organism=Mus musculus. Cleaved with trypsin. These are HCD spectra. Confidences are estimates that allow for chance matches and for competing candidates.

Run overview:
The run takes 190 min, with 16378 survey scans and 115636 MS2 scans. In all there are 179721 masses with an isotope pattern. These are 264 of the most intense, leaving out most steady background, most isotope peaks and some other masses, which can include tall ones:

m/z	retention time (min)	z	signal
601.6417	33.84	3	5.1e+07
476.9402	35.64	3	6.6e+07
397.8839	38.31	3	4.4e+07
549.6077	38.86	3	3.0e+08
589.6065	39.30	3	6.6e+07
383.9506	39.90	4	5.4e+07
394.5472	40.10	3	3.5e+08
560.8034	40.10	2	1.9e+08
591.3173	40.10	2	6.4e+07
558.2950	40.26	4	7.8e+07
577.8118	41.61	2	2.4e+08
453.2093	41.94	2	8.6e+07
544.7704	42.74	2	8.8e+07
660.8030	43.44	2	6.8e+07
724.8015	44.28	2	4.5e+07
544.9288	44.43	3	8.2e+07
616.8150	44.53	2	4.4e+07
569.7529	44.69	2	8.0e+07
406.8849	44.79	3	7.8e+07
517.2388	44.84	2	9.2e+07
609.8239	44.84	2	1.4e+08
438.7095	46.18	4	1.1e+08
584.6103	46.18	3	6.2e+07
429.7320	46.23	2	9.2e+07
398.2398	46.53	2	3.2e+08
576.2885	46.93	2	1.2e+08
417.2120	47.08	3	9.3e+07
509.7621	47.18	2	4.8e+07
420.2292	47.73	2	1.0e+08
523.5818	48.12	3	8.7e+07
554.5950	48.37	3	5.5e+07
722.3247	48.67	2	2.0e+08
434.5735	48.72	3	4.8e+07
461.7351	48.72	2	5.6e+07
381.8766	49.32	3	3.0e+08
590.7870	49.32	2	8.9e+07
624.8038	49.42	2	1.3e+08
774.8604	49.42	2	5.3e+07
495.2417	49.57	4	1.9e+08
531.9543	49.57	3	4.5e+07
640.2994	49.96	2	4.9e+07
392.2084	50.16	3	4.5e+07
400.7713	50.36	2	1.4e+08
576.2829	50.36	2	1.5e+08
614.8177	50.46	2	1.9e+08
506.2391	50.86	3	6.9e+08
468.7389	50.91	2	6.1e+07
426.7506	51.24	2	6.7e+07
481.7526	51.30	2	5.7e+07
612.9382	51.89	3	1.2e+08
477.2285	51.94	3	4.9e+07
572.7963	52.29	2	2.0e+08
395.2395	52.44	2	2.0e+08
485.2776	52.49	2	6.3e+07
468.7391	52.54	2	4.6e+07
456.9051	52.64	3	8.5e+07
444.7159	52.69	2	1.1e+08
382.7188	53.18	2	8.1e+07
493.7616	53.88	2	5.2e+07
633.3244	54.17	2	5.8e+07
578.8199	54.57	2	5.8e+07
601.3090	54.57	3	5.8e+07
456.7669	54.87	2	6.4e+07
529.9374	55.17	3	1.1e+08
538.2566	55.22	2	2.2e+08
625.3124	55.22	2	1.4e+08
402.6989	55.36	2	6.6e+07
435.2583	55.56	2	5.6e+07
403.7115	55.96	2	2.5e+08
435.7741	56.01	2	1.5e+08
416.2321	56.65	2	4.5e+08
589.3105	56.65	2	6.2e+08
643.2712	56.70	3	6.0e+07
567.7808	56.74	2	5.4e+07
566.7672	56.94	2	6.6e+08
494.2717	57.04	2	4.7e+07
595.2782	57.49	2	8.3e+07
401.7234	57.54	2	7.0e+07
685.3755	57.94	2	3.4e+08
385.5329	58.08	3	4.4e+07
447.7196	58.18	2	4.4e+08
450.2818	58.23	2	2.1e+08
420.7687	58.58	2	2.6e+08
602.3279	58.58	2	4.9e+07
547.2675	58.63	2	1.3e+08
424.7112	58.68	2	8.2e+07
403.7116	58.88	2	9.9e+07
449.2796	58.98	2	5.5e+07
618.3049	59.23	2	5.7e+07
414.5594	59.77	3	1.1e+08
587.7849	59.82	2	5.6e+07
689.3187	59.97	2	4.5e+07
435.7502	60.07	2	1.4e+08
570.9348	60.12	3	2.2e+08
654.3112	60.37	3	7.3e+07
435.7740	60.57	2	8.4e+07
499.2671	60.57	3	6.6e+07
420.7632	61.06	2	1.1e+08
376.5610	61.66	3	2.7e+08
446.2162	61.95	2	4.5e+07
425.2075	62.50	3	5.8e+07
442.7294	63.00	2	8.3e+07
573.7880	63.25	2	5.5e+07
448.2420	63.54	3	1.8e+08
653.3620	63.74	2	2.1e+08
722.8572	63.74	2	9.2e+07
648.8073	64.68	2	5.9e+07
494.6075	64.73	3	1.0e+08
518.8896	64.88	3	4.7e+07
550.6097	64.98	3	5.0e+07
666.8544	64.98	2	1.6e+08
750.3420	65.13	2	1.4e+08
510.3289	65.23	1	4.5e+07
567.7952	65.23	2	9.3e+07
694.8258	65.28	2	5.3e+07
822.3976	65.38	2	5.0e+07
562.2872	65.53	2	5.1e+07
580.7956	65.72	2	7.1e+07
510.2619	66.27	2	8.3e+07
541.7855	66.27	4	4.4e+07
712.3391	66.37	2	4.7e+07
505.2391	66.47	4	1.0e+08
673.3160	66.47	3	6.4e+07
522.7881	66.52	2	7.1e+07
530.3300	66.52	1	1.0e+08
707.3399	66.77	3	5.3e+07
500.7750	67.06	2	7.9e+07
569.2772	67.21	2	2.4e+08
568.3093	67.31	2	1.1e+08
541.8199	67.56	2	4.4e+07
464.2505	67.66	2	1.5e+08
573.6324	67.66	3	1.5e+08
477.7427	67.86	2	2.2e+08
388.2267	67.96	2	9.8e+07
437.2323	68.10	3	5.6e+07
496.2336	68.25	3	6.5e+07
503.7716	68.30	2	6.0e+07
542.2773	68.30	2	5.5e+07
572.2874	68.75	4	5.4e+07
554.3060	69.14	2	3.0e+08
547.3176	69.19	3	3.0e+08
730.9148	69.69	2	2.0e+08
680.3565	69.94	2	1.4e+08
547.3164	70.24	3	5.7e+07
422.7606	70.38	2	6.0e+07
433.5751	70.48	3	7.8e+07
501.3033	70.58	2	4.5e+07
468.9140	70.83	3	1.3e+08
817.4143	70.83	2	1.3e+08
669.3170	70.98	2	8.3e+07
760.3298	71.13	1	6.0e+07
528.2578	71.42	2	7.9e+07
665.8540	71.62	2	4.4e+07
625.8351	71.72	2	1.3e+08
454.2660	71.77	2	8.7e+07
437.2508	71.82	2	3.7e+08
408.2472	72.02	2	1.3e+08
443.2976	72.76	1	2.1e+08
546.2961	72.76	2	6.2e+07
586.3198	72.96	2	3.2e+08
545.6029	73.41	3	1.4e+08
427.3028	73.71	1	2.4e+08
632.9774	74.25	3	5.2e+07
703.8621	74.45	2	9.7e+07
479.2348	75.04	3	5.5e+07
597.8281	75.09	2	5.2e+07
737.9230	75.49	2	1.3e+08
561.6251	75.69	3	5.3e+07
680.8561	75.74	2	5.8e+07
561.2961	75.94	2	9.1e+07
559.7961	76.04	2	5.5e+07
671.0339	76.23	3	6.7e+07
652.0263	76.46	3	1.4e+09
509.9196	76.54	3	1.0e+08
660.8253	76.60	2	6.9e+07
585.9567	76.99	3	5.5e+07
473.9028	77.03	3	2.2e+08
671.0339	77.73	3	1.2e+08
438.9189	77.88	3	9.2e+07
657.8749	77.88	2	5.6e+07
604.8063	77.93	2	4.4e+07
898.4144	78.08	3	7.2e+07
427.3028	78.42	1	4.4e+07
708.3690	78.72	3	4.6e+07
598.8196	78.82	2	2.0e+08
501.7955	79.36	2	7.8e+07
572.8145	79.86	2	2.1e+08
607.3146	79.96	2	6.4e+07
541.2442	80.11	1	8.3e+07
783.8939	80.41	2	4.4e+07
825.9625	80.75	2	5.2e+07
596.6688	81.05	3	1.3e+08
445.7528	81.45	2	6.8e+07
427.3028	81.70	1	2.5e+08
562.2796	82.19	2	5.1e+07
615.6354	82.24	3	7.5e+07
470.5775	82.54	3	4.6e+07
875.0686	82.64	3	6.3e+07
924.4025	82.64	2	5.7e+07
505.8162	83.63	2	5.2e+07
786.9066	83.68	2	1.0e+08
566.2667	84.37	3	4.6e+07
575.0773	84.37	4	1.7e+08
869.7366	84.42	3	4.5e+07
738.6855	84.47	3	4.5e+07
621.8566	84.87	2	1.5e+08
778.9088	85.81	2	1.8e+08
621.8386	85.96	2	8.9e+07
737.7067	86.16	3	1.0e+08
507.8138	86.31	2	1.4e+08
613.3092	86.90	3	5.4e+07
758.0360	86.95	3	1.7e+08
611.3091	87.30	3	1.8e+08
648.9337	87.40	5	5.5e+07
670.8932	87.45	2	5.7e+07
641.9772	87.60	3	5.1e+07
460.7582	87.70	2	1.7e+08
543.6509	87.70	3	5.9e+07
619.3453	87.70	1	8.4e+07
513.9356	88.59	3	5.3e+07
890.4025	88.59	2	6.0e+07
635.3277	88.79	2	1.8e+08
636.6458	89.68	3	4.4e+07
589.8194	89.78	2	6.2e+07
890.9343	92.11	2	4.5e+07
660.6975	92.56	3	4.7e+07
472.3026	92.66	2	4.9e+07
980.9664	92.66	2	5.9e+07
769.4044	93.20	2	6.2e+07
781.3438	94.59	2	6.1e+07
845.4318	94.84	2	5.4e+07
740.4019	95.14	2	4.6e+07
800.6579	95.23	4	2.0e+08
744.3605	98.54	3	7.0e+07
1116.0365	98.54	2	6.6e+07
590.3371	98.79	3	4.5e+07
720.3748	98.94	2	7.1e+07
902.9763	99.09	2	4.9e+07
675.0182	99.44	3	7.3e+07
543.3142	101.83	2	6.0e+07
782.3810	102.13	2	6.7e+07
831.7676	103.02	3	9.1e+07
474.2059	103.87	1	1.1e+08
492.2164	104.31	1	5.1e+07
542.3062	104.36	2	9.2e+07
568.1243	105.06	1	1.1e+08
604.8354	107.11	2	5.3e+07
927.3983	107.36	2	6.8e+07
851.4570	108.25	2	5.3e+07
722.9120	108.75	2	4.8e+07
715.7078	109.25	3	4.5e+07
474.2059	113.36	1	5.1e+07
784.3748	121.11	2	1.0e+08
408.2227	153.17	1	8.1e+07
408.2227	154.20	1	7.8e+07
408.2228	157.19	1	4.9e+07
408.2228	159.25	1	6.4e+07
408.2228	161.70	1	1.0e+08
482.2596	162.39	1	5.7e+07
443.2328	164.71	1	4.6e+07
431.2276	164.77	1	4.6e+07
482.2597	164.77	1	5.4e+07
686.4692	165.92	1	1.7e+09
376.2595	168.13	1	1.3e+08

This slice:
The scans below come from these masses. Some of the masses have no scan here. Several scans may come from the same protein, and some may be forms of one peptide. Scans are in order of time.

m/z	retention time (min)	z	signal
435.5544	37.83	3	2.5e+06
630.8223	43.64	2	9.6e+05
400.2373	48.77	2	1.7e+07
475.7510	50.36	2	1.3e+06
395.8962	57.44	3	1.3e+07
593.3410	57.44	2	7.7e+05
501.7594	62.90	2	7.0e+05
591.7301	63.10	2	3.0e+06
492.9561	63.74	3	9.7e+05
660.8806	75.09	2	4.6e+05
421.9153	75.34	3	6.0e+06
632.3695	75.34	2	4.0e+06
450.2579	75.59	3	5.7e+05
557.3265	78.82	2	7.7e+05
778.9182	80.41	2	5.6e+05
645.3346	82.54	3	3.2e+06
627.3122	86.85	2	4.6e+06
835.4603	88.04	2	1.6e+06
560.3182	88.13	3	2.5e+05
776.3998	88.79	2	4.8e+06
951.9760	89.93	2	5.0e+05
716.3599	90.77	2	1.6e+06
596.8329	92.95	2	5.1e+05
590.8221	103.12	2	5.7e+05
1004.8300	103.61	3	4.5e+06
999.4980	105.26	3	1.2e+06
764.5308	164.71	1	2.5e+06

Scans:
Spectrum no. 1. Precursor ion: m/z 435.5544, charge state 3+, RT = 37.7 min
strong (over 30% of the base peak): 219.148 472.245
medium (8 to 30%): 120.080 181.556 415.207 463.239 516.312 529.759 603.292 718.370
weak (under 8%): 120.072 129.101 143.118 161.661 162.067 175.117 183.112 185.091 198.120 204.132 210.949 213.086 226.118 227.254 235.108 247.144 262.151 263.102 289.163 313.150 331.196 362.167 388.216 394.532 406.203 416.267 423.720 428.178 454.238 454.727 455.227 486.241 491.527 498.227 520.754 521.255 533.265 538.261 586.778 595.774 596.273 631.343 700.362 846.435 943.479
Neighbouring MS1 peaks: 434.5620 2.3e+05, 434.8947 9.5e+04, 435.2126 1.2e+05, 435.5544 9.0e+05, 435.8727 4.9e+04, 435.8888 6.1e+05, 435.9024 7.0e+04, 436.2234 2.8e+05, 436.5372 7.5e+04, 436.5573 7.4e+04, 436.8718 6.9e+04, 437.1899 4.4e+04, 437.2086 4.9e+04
Best hit: VFDPQSDK(+57.02)PSK (prob. 0.70); else anything else (prob. 0.30)
Source protein: Actin-related protein 2/3 complex subunit 3 (Arpc3, Q9JM76), if the peptide is right
What each peak is: {"y3": 331.20, "y4": 516.31, "y5": 631.34, "y6": 718.37, "y7": 846.44, "y7++": 423.72, "y8": 943.48, "y8++": 472.25, "y9++": 529.76, "y10++": 603.29, "b2": 247.14, "b3": 362.17, "y1-H2O": 129.10, "y6-H2O": 700.36, "y7-NH3++": 415.21, "y8-H2O++": 463.24, "y9-H2O++": 520.75, "a2": 219.15, "PS internal": 185.09, "DP internal": 213.09, "PQ internal": 226.12, "FD-CO internal": 235.11, "FD internal": 263.10, "PQS internal": 313.15, "DPQS internal": 428.18, "imm(F)": 120.08, "y9-H2O++ isotope": 521.26}

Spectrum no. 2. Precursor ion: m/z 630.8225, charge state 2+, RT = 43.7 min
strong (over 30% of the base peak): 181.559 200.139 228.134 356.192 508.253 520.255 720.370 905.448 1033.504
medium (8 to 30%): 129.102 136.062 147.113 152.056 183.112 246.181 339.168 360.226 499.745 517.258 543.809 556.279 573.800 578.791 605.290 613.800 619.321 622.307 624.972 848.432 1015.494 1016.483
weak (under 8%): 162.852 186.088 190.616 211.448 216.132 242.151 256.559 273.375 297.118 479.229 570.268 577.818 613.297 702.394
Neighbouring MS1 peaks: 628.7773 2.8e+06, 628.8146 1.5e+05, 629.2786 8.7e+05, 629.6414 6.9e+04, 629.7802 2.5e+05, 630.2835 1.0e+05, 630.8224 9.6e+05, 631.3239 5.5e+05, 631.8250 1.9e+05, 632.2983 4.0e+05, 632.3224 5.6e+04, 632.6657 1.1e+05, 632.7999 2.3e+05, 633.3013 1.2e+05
Best hit: NLQGQTVC(+57.02)NVK (prob. 0.99)
Source protein: MKIAA0225 protein (Nup205, Q6ZQG1)
What each peak is: {"y1": 147.11, "y2": 246.18, "y3": 360.23, "y4": 520.26, "y5": 619.32, "y6": 720.37, "y7": 848.43, "y8": 905.45, "y9": 1033.50, "y9++": 517.26, "y10++": 573.80, "b2": 228.13, "b3": 356.19, "y1-H2O": 129.10, "y9-H2O": 1015.49, "y9-NH3": 1016.48, "y9-H2O++": 508.25, "b3-NH3": 339.17, "a2": 200.14, "precursor-NH3++": 622.31, "QG internal": 186.09, "LQ internal": 242.15}

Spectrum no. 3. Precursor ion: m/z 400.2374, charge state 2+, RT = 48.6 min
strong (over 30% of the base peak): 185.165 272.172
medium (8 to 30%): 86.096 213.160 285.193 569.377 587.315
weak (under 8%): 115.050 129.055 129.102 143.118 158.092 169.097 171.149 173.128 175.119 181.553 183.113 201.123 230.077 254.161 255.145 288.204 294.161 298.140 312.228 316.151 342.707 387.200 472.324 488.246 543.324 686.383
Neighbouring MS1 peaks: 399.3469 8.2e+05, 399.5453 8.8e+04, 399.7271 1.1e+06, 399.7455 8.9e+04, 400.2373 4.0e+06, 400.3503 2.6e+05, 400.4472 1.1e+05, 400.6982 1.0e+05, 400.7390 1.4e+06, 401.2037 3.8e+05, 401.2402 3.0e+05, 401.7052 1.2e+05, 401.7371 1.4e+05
Best hit: LVVTDPR (prob. 0.99)
Source protein: Small ribosomal subunit protein uS2 (Rpsa, P14206)
What each peak is: {"y1": 175.12, "y2": 272.17, "y3": 387.20, "y4": 488.25, "y5": 587.32, "y5++": 294.16, "y6": 686.38, "b2": 213.16, "b3": 312.23, "y1-NH3": 158.09, "y2-H2O": 254.16, "y2-NH3": 255.15, "a2": 185.17, "VT-CO internal": 173.13, "VT-H2O internal": 183.11, "VT internal": 201.12, "VTD-H2O internal": 298.14, "VTD internal": 316.15, "imm(L/I)": 86.10}

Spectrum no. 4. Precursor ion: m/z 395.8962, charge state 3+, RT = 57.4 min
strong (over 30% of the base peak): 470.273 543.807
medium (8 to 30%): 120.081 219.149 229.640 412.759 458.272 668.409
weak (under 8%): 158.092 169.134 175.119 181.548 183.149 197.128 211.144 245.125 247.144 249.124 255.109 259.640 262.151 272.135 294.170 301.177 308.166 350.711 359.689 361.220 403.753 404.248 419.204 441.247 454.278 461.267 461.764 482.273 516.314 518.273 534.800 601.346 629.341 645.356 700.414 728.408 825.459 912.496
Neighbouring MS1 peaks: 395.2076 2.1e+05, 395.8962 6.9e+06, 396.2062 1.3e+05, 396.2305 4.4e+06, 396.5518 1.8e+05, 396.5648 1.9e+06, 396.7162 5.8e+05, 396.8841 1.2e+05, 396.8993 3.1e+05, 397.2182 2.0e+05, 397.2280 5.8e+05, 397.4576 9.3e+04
Best hit: VFDRPLPVSR (prob. 0.99)
Source protein: Proteasome subunit alpha type-1 (Psma1, Q9R1P4)
What each peak is: {"y1": 175.12, "y2": 262.15, "y3": 361.22, "y4": 458.27, "y4++": 229.64, "y6": 668.41, "y7++": 412.76, "y8++": 470.27, "y9++": 543.81, "b2": 247.14, "b4": 518.27, "b4++": 259.64, "b5++": 308.17, "b6": 728.41, "b7": 825.46, "y1-NH3": 158.09, "y2-NH3": 245.13, "y4-NH3": 441.25, "y7-H2O++": 403.75, "y7-NH3++": 404.25, "y8-H2O++": 461.27, "y8-NH3++": 461.76, "y9-H2O++": 534.80, "a2": 219.15, "a6": 700.41, "PV-CO internal": 169.13, "PL-CO internal": 183.15, "PV internal": 197.13, "PL internal": 211.14, "DR internal": 272.14, "FDR internal": 419.20, "DRPL internal": 482.27, "imm(F)": 120.08}

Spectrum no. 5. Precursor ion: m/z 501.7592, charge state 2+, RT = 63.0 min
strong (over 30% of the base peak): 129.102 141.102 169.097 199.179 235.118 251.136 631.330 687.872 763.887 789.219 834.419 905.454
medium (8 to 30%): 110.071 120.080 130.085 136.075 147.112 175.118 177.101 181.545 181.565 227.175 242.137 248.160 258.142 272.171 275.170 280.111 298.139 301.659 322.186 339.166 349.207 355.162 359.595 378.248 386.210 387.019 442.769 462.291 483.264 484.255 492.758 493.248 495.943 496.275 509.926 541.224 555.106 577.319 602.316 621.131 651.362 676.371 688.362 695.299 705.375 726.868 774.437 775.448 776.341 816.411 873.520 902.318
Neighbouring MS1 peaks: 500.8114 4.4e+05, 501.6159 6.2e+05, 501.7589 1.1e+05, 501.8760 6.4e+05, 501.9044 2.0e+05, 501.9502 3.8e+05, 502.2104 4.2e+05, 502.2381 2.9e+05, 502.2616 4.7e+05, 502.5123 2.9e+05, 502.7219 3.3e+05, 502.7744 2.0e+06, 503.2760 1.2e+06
Best hit: PAEQDLTTK (prob. 0.99)
Source protein: Proteasome subunit alpha type-1 (Psma1, Q9R1P4)
What each peak is: {"y1": 147.11, "y2": 248.16, "y3": 349.21, "y4": 462.29, "y5": 577.32, "y6": 705.38, "y7": 834.42, "y8": 905.45, "b2": 169.10, "b3": 298.14, "b5": 541.22, "y1-H2O": 129.10, "y1-NH3": 130.09, "y7-H2O": 816.41, "a2": 141.10, "precursor-NH3++": 493.25}

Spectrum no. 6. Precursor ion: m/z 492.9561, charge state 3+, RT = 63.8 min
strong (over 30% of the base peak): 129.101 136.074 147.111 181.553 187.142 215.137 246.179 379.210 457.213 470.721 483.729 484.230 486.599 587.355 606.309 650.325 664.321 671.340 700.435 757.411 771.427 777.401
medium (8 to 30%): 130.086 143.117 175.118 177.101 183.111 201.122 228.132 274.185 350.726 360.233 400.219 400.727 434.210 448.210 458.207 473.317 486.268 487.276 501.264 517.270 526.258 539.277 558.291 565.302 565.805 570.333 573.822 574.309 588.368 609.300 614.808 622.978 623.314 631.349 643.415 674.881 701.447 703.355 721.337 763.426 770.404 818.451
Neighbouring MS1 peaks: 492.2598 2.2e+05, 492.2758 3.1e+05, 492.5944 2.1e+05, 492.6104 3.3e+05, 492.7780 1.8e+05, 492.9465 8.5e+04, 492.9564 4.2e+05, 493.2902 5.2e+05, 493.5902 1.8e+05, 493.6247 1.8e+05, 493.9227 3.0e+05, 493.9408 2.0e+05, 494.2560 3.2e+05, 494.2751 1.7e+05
Best hit: KSDGIYIINLK(+57.02)R (prob. 0.90)
Source protein: Small ribosomal subunit protein uS2 (Rpsa, P14206)
What each peak is: {"y1": 175.12, "y2": 360.23, "y3": 473.32, "y4": 587.36, "y5": 700.44, "y5++": 350.73, "y11++": 674.88, "b5": 501.26, "b6": 664.32, "b7": 777.40, "y4-NH3": 570.33, "b5-NH3": 484.23, "precursor-NH3+++": 487.28, "imm(Y)": 136.07}

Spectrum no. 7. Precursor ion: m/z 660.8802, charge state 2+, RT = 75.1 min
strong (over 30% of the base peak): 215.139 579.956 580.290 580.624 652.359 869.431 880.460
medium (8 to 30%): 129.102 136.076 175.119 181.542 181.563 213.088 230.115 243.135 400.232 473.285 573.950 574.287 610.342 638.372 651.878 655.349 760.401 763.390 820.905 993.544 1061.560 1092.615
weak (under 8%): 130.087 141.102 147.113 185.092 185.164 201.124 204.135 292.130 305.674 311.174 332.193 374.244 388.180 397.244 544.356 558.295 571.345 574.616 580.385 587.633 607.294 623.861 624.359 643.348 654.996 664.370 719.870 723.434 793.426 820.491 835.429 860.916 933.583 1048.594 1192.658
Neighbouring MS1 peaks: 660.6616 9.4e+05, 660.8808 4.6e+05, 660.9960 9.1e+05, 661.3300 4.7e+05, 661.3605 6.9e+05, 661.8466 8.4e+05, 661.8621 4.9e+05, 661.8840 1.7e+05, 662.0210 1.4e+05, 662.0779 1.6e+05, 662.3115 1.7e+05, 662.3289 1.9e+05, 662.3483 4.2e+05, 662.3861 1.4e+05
Best hit: KSD(+57.02)GIYIINLK (prob. 0.45); else anything else (prob. 0.55)
Source protein: Small ribosomal subunit protein uS2 (Rpsa, P14206), if the peptide is right
What each peak is: {"y1": 147.11, "y3": 374.24, "y8": 933.58, "y10": 1192.66, "b3": 388.18, "b5": 558.30, "b9": 1061.56, "y1-H2O": 129.10, "y1-NH3": 130.09, "precursor-H2O++": 651.88, "precursor-NH3++": 652.36, "imm(Y)": 136.08}

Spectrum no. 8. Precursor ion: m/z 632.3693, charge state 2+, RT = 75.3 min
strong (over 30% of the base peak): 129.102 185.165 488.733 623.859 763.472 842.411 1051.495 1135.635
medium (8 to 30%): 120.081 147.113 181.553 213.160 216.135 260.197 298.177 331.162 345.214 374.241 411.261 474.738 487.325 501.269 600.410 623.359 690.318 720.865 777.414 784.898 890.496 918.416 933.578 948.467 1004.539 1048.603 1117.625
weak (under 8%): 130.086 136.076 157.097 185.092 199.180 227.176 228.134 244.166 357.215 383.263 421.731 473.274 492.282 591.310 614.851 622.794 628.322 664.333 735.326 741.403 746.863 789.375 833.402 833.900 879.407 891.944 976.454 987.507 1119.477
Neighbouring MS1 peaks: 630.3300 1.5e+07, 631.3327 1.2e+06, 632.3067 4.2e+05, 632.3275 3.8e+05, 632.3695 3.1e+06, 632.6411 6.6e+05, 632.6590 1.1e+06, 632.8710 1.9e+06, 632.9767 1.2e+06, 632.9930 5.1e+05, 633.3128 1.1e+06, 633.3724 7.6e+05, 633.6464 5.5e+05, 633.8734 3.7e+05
Compared with scan 6, this peptide measures about 213.12 Da lighter. Shared peaks include that scan's b5, b6 and b7. Shifted by that mass: scan 6's y2 to 147.11 (y1 here), y3 to 260.20 (y2 here), y4 to 374.24 (y3 here), y5 to 487.33 (y4 here).
Best hit: KSDGIYIINLK (prob. 0.99)
Source protein: Small ribosomal subunit protein uS2 (Rpsa, P14206)
What each peak is: {"y1": 147.11, "y2": 260.20, "y3": 374.24, "y4": 487.33, "y5": 600.41, "y6": 763.47, "y8": 933.58, "y9": 1048.60, "y10": 1135.64, "b2": 216.14, "b3": 331.16, "b5": 501.27, "b6": 664.33, "b7": 777.41, "b8": 890.50, "b9": 1004.54, "b10": 1117.63, "y1-H2O": 129.10, "y1-NH3": 130.09, "y3-NH3": 357.22, "b9-NH3": 987.51, "a5": 473.27, "precursor-H2O++": 623.36, "precursor-NH3++": 623.86, "II-CO internal": 199.18, "II internal": 227.18, "IN internal": 228.13, "imm(Y)": 136.08}

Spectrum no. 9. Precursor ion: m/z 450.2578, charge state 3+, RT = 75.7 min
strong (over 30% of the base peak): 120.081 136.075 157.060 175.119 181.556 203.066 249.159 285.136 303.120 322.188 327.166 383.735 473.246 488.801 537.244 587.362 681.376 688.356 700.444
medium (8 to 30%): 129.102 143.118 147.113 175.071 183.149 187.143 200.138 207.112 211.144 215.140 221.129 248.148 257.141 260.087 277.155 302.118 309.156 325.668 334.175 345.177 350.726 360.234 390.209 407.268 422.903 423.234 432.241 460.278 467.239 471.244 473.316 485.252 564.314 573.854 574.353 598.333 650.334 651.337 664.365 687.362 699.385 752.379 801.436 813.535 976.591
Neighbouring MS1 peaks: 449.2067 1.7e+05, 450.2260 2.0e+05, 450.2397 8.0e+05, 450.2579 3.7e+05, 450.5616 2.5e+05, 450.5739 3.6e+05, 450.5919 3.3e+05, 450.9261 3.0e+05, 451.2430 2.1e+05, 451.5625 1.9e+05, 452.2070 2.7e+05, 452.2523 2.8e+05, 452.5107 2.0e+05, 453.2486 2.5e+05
Relative to scan 6, this peptide measures about 128.09 Da lighter. Shared peaks include scan 6's y1, y2, y3, y4, y5 and y5++.
Best hit: SDGIYIINLK(+57.02)R (prob. 0.90)
Source protein: Small ribosomal subunit protein uS2 (Rpsa, P14206)
What each peak is: {"y1": 175.12, "y2": 360.23, "y3": 473.32, "y4": 587.36, "y5": 700.44, "y5++": 350.73, "y6": 813.54, "y6++": 407.27, "y7": 976.59, "y7++": 488.80, "y9++": 573.85, "b2": 203.07, "b3": 260.09, "a2": 175.07, "GIY internal": 334.18, "imm(Y)": 136.08, "y9++ isotope": 574.35}

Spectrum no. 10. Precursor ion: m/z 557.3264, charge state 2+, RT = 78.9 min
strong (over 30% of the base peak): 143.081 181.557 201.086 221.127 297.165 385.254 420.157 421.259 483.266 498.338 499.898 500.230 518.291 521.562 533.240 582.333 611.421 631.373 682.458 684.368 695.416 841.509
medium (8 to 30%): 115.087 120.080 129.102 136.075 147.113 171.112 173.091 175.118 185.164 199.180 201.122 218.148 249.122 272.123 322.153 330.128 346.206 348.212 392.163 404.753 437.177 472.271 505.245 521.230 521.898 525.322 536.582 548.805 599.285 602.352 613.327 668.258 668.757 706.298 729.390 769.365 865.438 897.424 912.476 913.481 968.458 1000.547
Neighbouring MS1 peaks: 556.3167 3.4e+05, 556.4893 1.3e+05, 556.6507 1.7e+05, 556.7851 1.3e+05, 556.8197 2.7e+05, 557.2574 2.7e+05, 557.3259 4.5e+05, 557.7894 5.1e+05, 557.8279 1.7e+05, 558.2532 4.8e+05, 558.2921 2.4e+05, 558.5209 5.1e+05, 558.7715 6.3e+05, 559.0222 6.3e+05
Best hit: IGNM(+15.99)ALLPLR (prob. 0.99)
Source protein: Actin-related protein 2/3 complex subunit 3 (Arpc3, Q9JM76)
What each peak is: {"y1": 175.12, "y3": 385.25, "y4": 498.34, "y5": 611.42, "y6": 682.46, "y8++": 472.27, "b2": 171.11, "b7": 729.39, "b6-NH3": 599.29, "precursor-CH4SO++": 525.32, "precursor-NH3++": 548.81}

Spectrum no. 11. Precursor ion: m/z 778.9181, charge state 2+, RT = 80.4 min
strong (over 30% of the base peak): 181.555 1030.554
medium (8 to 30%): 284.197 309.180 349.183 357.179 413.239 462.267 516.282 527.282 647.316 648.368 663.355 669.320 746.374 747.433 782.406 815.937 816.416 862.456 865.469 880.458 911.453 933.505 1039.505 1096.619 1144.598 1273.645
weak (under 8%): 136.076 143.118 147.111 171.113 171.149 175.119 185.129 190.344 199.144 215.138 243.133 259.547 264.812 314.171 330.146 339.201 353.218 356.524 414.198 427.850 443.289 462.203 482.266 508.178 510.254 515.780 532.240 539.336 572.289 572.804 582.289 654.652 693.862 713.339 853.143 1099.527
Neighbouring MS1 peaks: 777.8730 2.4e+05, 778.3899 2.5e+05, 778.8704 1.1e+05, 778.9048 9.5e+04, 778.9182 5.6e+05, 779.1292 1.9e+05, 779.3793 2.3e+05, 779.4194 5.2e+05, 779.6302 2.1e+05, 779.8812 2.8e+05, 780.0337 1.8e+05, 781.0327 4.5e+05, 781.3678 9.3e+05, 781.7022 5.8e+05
Best hit: VAIENPADVSVISSR (prob. 0.99)
Source protein: Small ribosomal subunit protein uS2 (Rpsa, P14206)
What each peak is: {"y1": 175.12, "y3": 349.18, "y4": 462.27, "y6": 648.37, "y7": 747.43, "y8": 862.46, "y9": 933.51, "y10": 1030.55, "y10++": 515.78, "y11": 1144.60, "y11++": 572.80, "y12": 1273.65, "y13++": 693.86, "b2": 171.11, "b3": 284.20, "b4": 413.24, "b5": 527.28, "b5-NH3": 510.25, "a2": 143.12, "AI internal": 185.13, "IE-CO internal": 215.14, "IE internal": 243.13, "AIE internal": 314.17, "IEN internal": 357.18, "y10++ isotope": 516.28}

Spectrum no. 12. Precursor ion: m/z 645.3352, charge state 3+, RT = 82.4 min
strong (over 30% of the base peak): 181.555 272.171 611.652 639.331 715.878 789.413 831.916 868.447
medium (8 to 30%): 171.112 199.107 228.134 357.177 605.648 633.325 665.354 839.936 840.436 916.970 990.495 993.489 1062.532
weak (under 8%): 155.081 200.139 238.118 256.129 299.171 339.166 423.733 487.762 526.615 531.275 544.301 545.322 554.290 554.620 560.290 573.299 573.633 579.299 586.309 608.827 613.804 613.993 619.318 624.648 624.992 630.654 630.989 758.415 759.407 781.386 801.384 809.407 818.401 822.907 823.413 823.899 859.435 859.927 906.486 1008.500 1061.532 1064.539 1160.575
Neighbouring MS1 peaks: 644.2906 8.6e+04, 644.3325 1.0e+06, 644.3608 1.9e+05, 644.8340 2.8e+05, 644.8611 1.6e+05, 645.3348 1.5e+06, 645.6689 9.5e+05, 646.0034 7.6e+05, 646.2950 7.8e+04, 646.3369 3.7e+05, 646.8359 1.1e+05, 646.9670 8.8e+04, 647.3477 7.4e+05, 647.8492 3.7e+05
Best hit: TPGTFTNQIQAAFREPR (prob. 0.99)
Source protein: Small ribosomal subunit protein uS2 (Rpsa, P14206)
What each peak is: {"y2": 272.17, "y7++": 423.73, "y8++": 487.76, "y9++": 544.30, "y11++": 665.35, "y12++": 715.88, "y13++": 789.41, "y14++": 839.94, "y14+++": 560.29, "y15++": 868.45, "y15+++": 579.30, "y16++": 916.97, "y16+++": 611.65, "b2": 199.11, "b3": 256.13, "b4": 357.18, "b15++": 831.92, "y15-H2O++": 859.44, "y15-NH3++": 859.93, "b3-H2O": 238.12, "b4-H2O": 339.17, "b15-H2O++": 822.91, "a2": 171.11, "a3": 228.13, "precursor-H2O+++": 639.33, "PG internal": 155.08, "b15-H2O++ isotope": 823.41, "y14++ isotope": 840.44}

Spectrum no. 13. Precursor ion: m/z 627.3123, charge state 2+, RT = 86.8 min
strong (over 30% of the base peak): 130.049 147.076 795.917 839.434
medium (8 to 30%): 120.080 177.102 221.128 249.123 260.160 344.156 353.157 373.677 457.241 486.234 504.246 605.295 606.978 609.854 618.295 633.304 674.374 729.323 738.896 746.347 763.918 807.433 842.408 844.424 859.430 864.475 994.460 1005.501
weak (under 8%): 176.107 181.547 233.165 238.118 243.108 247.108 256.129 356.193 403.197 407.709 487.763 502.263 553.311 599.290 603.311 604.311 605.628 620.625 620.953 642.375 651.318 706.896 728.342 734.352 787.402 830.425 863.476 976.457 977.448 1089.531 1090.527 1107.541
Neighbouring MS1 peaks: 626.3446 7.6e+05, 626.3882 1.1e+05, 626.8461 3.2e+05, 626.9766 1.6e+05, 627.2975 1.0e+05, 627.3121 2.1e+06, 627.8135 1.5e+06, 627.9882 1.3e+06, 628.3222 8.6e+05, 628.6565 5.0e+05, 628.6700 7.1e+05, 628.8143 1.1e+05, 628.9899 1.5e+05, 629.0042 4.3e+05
Best hit: FTPGTFTNQIQ (prob. 0.99)
Source protein: Small ribosomal subunit protein uS2 (Rpsa, P14206)
What each peak is: {"y1": 147.08, "y2": 260.16, "y4": 502.26, "y5": 603.31, "y9": 1005.50, "b2": 249.12, "b4": 403.20, "b5": 504.25, "b6": 651.32, "b9": 994.46, "b10": 1107.54, "y1-NH3": 130.05, "b5-H2O": 486.23, "b6-H2O": 633.30, "b7-H2O": 734.35, "b9-H2O": 976.46, "b9-NH3": 977.45, "b10-H2O": 1089.53, "b10-NH3": 1090.53, "a2": 221.13, "TPG-H2O internal": 238.12, "NQ internal": 243.11, "TPG internal": 256.13, "TNQ internal": 344.16, "NQI internal": 356.19, "TNQI internal": 457.24, "imm(F)": 120.08}

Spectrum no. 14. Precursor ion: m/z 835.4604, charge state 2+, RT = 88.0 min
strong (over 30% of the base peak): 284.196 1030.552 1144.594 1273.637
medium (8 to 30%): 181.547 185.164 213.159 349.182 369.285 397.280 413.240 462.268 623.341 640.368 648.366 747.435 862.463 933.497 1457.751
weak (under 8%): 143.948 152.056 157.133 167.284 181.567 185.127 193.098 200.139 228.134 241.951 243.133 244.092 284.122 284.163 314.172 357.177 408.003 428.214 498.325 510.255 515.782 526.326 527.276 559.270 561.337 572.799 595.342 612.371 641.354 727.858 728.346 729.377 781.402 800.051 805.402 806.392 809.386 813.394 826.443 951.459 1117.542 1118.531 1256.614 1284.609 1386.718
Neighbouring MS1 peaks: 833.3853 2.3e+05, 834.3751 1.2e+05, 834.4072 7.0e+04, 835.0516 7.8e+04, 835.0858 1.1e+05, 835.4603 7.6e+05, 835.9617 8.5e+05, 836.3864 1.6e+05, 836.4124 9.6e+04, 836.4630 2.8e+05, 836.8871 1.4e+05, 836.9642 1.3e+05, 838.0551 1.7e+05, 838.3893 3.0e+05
Relative to scan 11, this peptide measures about 113.08 Da heavier. Recurring here: scan 11's y7, y8, y9, y10, y10++, y11, y11++ and y12. Moved by the same mass: scan 11's b2 to 284.20 (b3 here), b3 to 397.28 (b4 here), b4 to 526.33 (b5 here), b5 to 640.37 (b6 here).
Best hit: IVAIENPADVSVISSR (prob. 0.99)
Source protein: Small ribosomal subunit protein uS2 (Rpsa, P14206)
What each peak is: {"y3": 349.18, "y4": 462.27, "y5": 561.34, "y6": 648.37, "y7": 747.44, "y8": 862.46, "y9": 933.50, "y10": 1030.55, "y10++": 515.78, "y11": 1144.59, "y11++": 572.80, "y12": 1273.64, "y13": 1386.72, "y14": 1457.75, "y14++": 729.38, "b2": 213.16, "b3": 284.20, "b4": 397.28, "b5": 526.33, "b6": 640.37, "y12-NH3": 1256.61, "b6-NH3": 623.34, "a2": 185.16, "a4": 369.29, "a5": 498.33, "a6": 612.37, "precursor-H2O++": 826.44, "AI-CO internal": 157.13, "AI internal": 185.13, "IE internal": 243.13, "EN internal": 244.09, "PAD internal": 284.12, "AIE internal": 314.17, "IEN internal": 357.18, "VAIE internal": 413.24, "AIEN internal": 428.21}

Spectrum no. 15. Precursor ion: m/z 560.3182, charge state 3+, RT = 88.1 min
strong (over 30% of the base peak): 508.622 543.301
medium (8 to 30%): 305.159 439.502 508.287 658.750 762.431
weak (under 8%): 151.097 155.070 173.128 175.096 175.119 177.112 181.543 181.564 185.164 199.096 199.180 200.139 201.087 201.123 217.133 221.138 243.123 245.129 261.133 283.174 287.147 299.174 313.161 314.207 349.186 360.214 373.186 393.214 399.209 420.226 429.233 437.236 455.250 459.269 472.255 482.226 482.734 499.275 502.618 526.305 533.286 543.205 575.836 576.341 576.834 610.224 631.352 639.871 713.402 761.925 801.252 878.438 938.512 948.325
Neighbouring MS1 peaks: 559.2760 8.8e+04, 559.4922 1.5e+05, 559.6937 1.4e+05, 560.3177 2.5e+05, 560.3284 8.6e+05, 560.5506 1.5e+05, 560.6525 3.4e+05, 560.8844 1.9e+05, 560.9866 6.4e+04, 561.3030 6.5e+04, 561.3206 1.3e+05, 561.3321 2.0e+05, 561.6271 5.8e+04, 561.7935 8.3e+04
Best hit: GVPFQVLVATHAGLNR (prob. 0.90)
Source protein: Bifunctional polynucleotide phosphatase/kinase (Pnkp, Q9JLV6)
What each peak is: {"y1": 175.12, "y4": 459.27, "y8++": 420.23, "y9": 938.51, "y10++": 526.31, "y11++": 575.84, "y12++": 639.87, "y13++": 713.40, "y14++": 761.93, "y14+++": 508.29, "y12-NH3++": 631.35, "y14+++ isotope": 508.62, "y11++ isotope": 576.34, "y14++ isotope": 762.43}

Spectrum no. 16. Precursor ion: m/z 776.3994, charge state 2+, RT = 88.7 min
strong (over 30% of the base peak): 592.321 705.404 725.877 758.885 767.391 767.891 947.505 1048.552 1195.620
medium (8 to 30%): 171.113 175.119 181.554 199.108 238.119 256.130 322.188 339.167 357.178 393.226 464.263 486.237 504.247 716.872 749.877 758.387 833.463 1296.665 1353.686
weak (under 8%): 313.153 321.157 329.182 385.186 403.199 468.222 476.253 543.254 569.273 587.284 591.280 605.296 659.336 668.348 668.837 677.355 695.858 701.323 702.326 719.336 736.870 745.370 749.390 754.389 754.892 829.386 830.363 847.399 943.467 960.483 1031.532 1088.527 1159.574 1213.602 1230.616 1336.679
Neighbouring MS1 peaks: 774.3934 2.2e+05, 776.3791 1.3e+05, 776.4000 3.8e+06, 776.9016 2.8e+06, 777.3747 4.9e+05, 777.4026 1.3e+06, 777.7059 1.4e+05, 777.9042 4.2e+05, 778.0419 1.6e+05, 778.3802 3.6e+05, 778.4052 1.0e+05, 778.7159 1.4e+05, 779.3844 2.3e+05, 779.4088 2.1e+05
Compared with scan 12, the neutral mass is about 382.20 Da lighter. Shared peaks include that scan's b2, b3 and b4. Shifted by that mass, divided by the ion's charge: scan 12's y15++ to 677.36 (y12++ here), y16++ to 725.88 (y13++ here).
Best hit: TPGTFTNQIQAAFR (prob. 0.99)
Source protein: Small ribosomal subunit protein uS2 (Rpsa, P14206)
What each peak is: {"y1": 175.12, "y2": 322.19, "y3": 393.23, "y4": 464.26, "y5": 592.32, "y6": 705.40, "y7": 833.46, "y8": 947.51, "y9": 1048.55, "y10": 1195.62, "y11": 1296.67, "y12": 1353.69, "y12++": 677.36, "y13++": 725.88, "b2": 199.11, "b3": 256.13, "b4": 357.18, "b5": 504.25, "b6": 605.30, "b7": 719.34, "b8": 847.40, "b9": 960.48, "b10": 1088.53, "b11": 1159.57, "b12": 1230.62, "y9-NH3": 1031.53, "y12-NH3": 1336.68, "y12-H2O++": 668.35, "y12-NH3++": 668.84, "y13-H2O++": 716.87, "b3-H2O": 238.12, "b4-H2O": 339.17, "b5-H2O": 486.24, "b6-H2O": 587.28, "b7-H2O": 701.32, "b8-H2O": 829.39, "b8-NH3": 830.36, "b12-NH3": 1213.60, "a2": 171.11, "a4": 329.18, "a5": 476.25, "precursor-H2O++": 767.39, "precursor-NH3++": 767.89, "PGTF internal": 403.20}

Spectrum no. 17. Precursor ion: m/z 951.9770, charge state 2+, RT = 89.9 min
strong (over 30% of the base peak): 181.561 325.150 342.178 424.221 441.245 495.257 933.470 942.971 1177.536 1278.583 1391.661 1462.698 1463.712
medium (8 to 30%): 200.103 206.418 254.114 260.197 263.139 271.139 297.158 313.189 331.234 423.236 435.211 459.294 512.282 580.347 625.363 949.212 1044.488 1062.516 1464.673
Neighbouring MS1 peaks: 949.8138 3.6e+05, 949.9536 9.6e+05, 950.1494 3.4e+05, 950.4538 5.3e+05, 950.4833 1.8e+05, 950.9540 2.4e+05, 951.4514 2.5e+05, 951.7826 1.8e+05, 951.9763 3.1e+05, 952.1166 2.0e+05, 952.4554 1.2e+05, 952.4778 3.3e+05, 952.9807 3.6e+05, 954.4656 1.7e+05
Best hit: QAAAVALTDEPDFDGAALK (prob. 0.99)
Source protein: Something about silencing protein 10 (Utp3, Q9JI13)
What each peak is: {"y2": 260.20, "y3": 331.23, "y5": 459.29, "y9": 933.47, "y10": 1062.52, "y11": 1177.54, "y12": 1278.58, "y13": 1391.66, "y14": 1462.70, "b2": 200.10, "b3": 271.14, "b4": 342.18, "b5": 441.25, "b6": 512.28, "b7": 625.36, "y10-H2O": 1044.49, "b3-NH3": 254.11, "b4-NH3": 325.15, "b5-H2O": 423.24, "b5-NH3": 424.22, "b6-NH3": 495.26, "precursor-H2O++": 942.97, "AAAV internal": 313.19, "y14 isotope": 1463.71}

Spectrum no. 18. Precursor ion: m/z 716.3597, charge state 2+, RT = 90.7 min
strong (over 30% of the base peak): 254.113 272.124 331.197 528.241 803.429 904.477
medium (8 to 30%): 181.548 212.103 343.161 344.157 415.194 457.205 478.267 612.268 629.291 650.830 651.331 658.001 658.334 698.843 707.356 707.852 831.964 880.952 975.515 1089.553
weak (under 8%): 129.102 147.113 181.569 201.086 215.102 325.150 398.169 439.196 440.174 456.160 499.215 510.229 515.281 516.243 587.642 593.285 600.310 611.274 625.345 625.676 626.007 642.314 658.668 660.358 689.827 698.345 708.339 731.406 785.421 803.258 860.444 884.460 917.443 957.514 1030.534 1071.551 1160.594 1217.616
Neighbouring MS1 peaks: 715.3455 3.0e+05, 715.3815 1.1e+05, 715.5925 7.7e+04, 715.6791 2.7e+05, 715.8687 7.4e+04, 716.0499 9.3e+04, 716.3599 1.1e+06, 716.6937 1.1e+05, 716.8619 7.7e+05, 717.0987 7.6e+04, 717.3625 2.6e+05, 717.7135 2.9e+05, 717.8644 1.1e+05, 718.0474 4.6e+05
Best hit: (+42.01)-ATGANATPLDFPSK (prob. 0.99)
Source protein: Splicing factor 1 (Sf1, Q64213)
What each peak is: {"y1": 147.11, "y3": 331.20, "y4": 478.27, "y7": 803.43, "y8": 904.48, "y9": 975.52, "y10": 1089.55, "y11": 1160.59, "y12": 1217.62, "b2": 215.10, "b3": 272.12, "b4": 343.16, "b5": 457.21, "b6": 528.24, "b7": 629.29, "y1-H2O": 129.10, "y7-H2O": 785.42, "y10-H2O": 1071.55, "y12-H2O++": 600.31, "y13-H2O++": 650.83, "b3-H2O": 254.11, "b4-H2O": 325.15, "b5-H2O": 439.20, "b5-NH3": 440.17, "b6-H2O": 510.23, "b7-H2O": 611.27, "b7-NH3": 612.27, "precursor-H2O++": 707.36, "precursor-NH3++": 707.85, "TGAN internal": 344.16, "y13-H2O++ isotope": 651.33}

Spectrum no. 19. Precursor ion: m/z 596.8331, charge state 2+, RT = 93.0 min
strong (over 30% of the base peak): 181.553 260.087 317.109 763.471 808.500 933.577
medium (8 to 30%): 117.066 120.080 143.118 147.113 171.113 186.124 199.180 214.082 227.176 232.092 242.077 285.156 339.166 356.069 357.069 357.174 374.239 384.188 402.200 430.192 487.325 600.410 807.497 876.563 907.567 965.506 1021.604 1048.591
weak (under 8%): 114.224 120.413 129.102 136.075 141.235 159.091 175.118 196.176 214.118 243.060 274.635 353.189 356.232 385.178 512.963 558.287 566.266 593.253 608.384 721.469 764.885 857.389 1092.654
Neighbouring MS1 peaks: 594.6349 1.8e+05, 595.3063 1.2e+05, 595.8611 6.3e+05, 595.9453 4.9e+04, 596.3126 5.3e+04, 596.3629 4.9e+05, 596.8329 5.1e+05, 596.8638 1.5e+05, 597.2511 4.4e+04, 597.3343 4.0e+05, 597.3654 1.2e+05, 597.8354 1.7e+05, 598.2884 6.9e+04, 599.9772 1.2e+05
Compared with scan 8, this peptide measures about 71.07 Da lighter. Recurring here: that scan's y1, y3, y4, y5, y6, y8 and y9. Shifted by that mass: scan 8's b3 to 260.09 (b2 here), b5 to 430.19 (b4 here), b6 to 593.25 (b5 here).
Best hit: (+57.02)-SDGIYIINLK (prob. 0.80); else SD(+57.02)GIYIINLK (prob. 0.05); else anything else (prob. 0.15)
The site of the modification is ambiguous.
Source protein: Small ribosomal subunit protein uS2 (Rpsa, P14206)
What each peak is (first sequence): {"y1": 147.11, "y3": 374.24, "y4": 487.33, "y5": 600.41, "y6": 763.47, "y7": 876.56, "y8": 933.58, "y9": 1048.59, "b2": 260.09, "b3": 317.11, "b4": 430.19, "b5": 593.25, "y1-H2O": 129.10, "y3-H2O": 356.23, "b2-H2O": 242.08, "a1": 117.07, "a2": 232.09, "a4": 402.20, "GI-CO internal": 143.12, "GI internal": 171.11, "II-CO internal": 199.18, "II internal": 227.18, "imm(Y)": 136.08}

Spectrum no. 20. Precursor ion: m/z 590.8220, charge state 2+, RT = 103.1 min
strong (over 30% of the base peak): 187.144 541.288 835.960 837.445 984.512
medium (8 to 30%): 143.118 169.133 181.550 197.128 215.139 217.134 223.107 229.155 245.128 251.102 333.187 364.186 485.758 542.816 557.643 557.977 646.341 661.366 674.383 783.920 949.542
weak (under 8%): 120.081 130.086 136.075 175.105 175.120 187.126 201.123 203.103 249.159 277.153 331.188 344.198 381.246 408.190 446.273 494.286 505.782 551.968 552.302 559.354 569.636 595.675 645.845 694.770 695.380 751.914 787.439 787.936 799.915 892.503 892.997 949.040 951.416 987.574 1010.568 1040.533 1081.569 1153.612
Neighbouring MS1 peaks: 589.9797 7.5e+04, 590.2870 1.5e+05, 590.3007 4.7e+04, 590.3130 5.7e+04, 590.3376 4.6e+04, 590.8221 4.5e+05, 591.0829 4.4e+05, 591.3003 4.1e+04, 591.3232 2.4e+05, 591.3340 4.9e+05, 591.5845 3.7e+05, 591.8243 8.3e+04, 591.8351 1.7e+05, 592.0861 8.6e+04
Best hit: VPFYDLLSAR (prob. 0.99)
Source protein: Cytohesin-4 (Cyth4, Q80YW0)
What each peak is: {"y1": 175.12, "y3": 333.19, "y4": 446.27, "y5": 559.35, "y6": 674.38, "y7": 837.45, "y8": 984.51, "y9": 1081.57, "y9++": 541.29, "b2": 197.13, "b3": 344.20, "a2": 169.13, "PFY internal": 408.19, "imm(F)": 120.08, "imm(Y)": 136.08}

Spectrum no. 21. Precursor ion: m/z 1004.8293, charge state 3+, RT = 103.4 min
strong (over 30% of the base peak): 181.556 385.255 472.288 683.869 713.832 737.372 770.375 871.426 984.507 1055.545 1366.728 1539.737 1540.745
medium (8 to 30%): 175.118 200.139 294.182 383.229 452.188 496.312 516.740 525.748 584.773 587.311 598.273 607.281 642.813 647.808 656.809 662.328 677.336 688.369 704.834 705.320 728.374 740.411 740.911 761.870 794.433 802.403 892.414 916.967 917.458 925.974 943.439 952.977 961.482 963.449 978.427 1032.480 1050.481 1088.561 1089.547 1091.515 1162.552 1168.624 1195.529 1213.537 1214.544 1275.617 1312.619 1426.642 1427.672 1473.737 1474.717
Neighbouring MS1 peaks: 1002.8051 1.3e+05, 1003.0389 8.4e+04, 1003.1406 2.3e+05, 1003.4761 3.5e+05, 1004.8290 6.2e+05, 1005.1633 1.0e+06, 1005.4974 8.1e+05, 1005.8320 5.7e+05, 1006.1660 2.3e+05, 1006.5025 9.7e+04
Best hit: unidentified

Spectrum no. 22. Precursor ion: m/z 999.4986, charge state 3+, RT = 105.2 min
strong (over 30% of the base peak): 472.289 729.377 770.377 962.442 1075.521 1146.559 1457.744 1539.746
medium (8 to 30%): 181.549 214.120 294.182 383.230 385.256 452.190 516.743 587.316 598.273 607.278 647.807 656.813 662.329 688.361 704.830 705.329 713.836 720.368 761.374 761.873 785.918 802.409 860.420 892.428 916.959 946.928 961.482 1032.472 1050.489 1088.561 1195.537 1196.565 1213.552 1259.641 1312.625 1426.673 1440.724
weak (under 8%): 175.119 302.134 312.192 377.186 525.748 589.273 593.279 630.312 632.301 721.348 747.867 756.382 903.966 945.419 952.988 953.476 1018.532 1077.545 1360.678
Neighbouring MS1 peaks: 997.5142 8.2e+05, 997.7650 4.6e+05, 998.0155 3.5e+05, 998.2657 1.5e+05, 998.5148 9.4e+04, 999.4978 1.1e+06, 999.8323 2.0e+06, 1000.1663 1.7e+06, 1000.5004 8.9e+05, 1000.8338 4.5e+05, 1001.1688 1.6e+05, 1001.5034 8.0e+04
Best hit: ADHQPLTEASYVNLPTIALC(+57.02)NTDSPLR (prob. 0.99)
Source protein: Small ribosomal subunit protein uS2 (Rpsa, P14206)
What each peak is: {"y1": 175.12, "y3": 385.26, "y4": 472.29, "y5": 587.32, "y6": 688.36, "y7": 802.41, "y8": 962.44, "y9": 1075.52, "y10": 1146.56, "y11": 1259.64, "y12": 1360.68, "y13": 1457.74, "y13++": 729.38, "y14++": 785.92, "b4": 452.19, "b6": 662.33, "b8": 892.43, "b10": 1050.49, "b10++": 525.75, "b11": 1213.55, "b11++": 607.28, "b12": 1312.63, "b12++": 656.81, "b13": 1426.67, "b13++": 713.84, "b14": 1539.75, "b14++": 770.38, "b18++": 961.48, "y8-NH3": 945.42, "y13-NH3": 1440.72, "y13-H2O++": 720.37, "b10-H2O": 1032.47, "b10-H2O++": 516.74, "b11-H2O": 1195.54, "b11-H2O++": 598.27, "b12-H2O++": 647.81, "b13-H2O++": 704.83, "b13-NH3++": 705.33, "b14-H2O++": 761.37, "b14-NH3++": 761.87, "b16-H2O++": 860.42, "b17-H2O++": 916.96, "VN internal": 214.12, "PLT-H2O internal": 294.18, "TEA internal": 302.13, "PLT internal": 312.19, "PTIA internal": 383.23}

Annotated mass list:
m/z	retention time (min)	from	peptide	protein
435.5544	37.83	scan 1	VFDPQSDK(+57.02)PSK (uncertain)	Arpc3, if the peptide is right
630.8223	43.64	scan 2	NLQGQTVC(+57.02)NVK	Nup205
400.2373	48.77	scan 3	LVVTDPR	Rpsa
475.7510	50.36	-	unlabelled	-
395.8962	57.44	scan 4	VFDRPLPVSR	Psma1
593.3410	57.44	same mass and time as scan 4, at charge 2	VFDRPLPVSR	Psma1
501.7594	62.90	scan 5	PAEQDLTTK	Psma1
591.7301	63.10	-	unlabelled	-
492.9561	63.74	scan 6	KSDGIYIINLK(+57.02)R	Rpsa
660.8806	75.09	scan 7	KSD(+57.02)GIYIINLK (only a guess)	Rpsa, if the peptide is right
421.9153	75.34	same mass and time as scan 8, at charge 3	KSDGIYIINLK	Rpsa
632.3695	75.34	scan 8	KSDGIYIINLK	Rpsa
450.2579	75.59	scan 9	SDGIYIINLK(+57.02)R	Rpsa
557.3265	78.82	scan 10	IGNM(+15.99)ALLPLR	Arpc3
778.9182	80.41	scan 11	VAIENPADVSVISSR	Rpsa
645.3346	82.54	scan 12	TPGTFTNQIQAAFREPR	Rpsa
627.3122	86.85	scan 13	FTPGTFTNQIQ	Rpsa
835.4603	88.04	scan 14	IVAIENPADVSVISSR	Rpsa
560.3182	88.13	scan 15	GVPFQVLVATHAGLNR	Pnkp
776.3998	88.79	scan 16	TPGTFTNQIQAAFR	Rpsa
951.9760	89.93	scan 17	QAAAVALTDEPDFDGAALK	Utp3
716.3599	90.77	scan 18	(+42.01)-ATGANATPLDFPSK	Sf1
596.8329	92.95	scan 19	(+57.02)-SDGIYIINLK (site uncertain)	Rpsa
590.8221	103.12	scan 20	VPFYDLLSAR	Cyth4
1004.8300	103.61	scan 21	unlabelled	-
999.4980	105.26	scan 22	ADHQPLTEASYVNLPTIALC(+57.02)NTDSPLR	Rpsa
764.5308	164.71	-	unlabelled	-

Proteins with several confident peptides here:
- Scans 3, 6, 8, 9, 11, 12, 13, 14, 16, 19 and 22: 11 peptides of Small ribosomal subunit protein uS2 (Rpsa, P14206). These scans cover residues 42-53, 65-80, 103-120 and 122-155 of its 295 residues. Scan 7 may belong here too.
- Scans 4 and 5: 2 peptides of Proteasome subunit alpha type-1 (Psma1, Q9R1P4). These scans cover residues 98-107 and 200-208 of its 263 residues.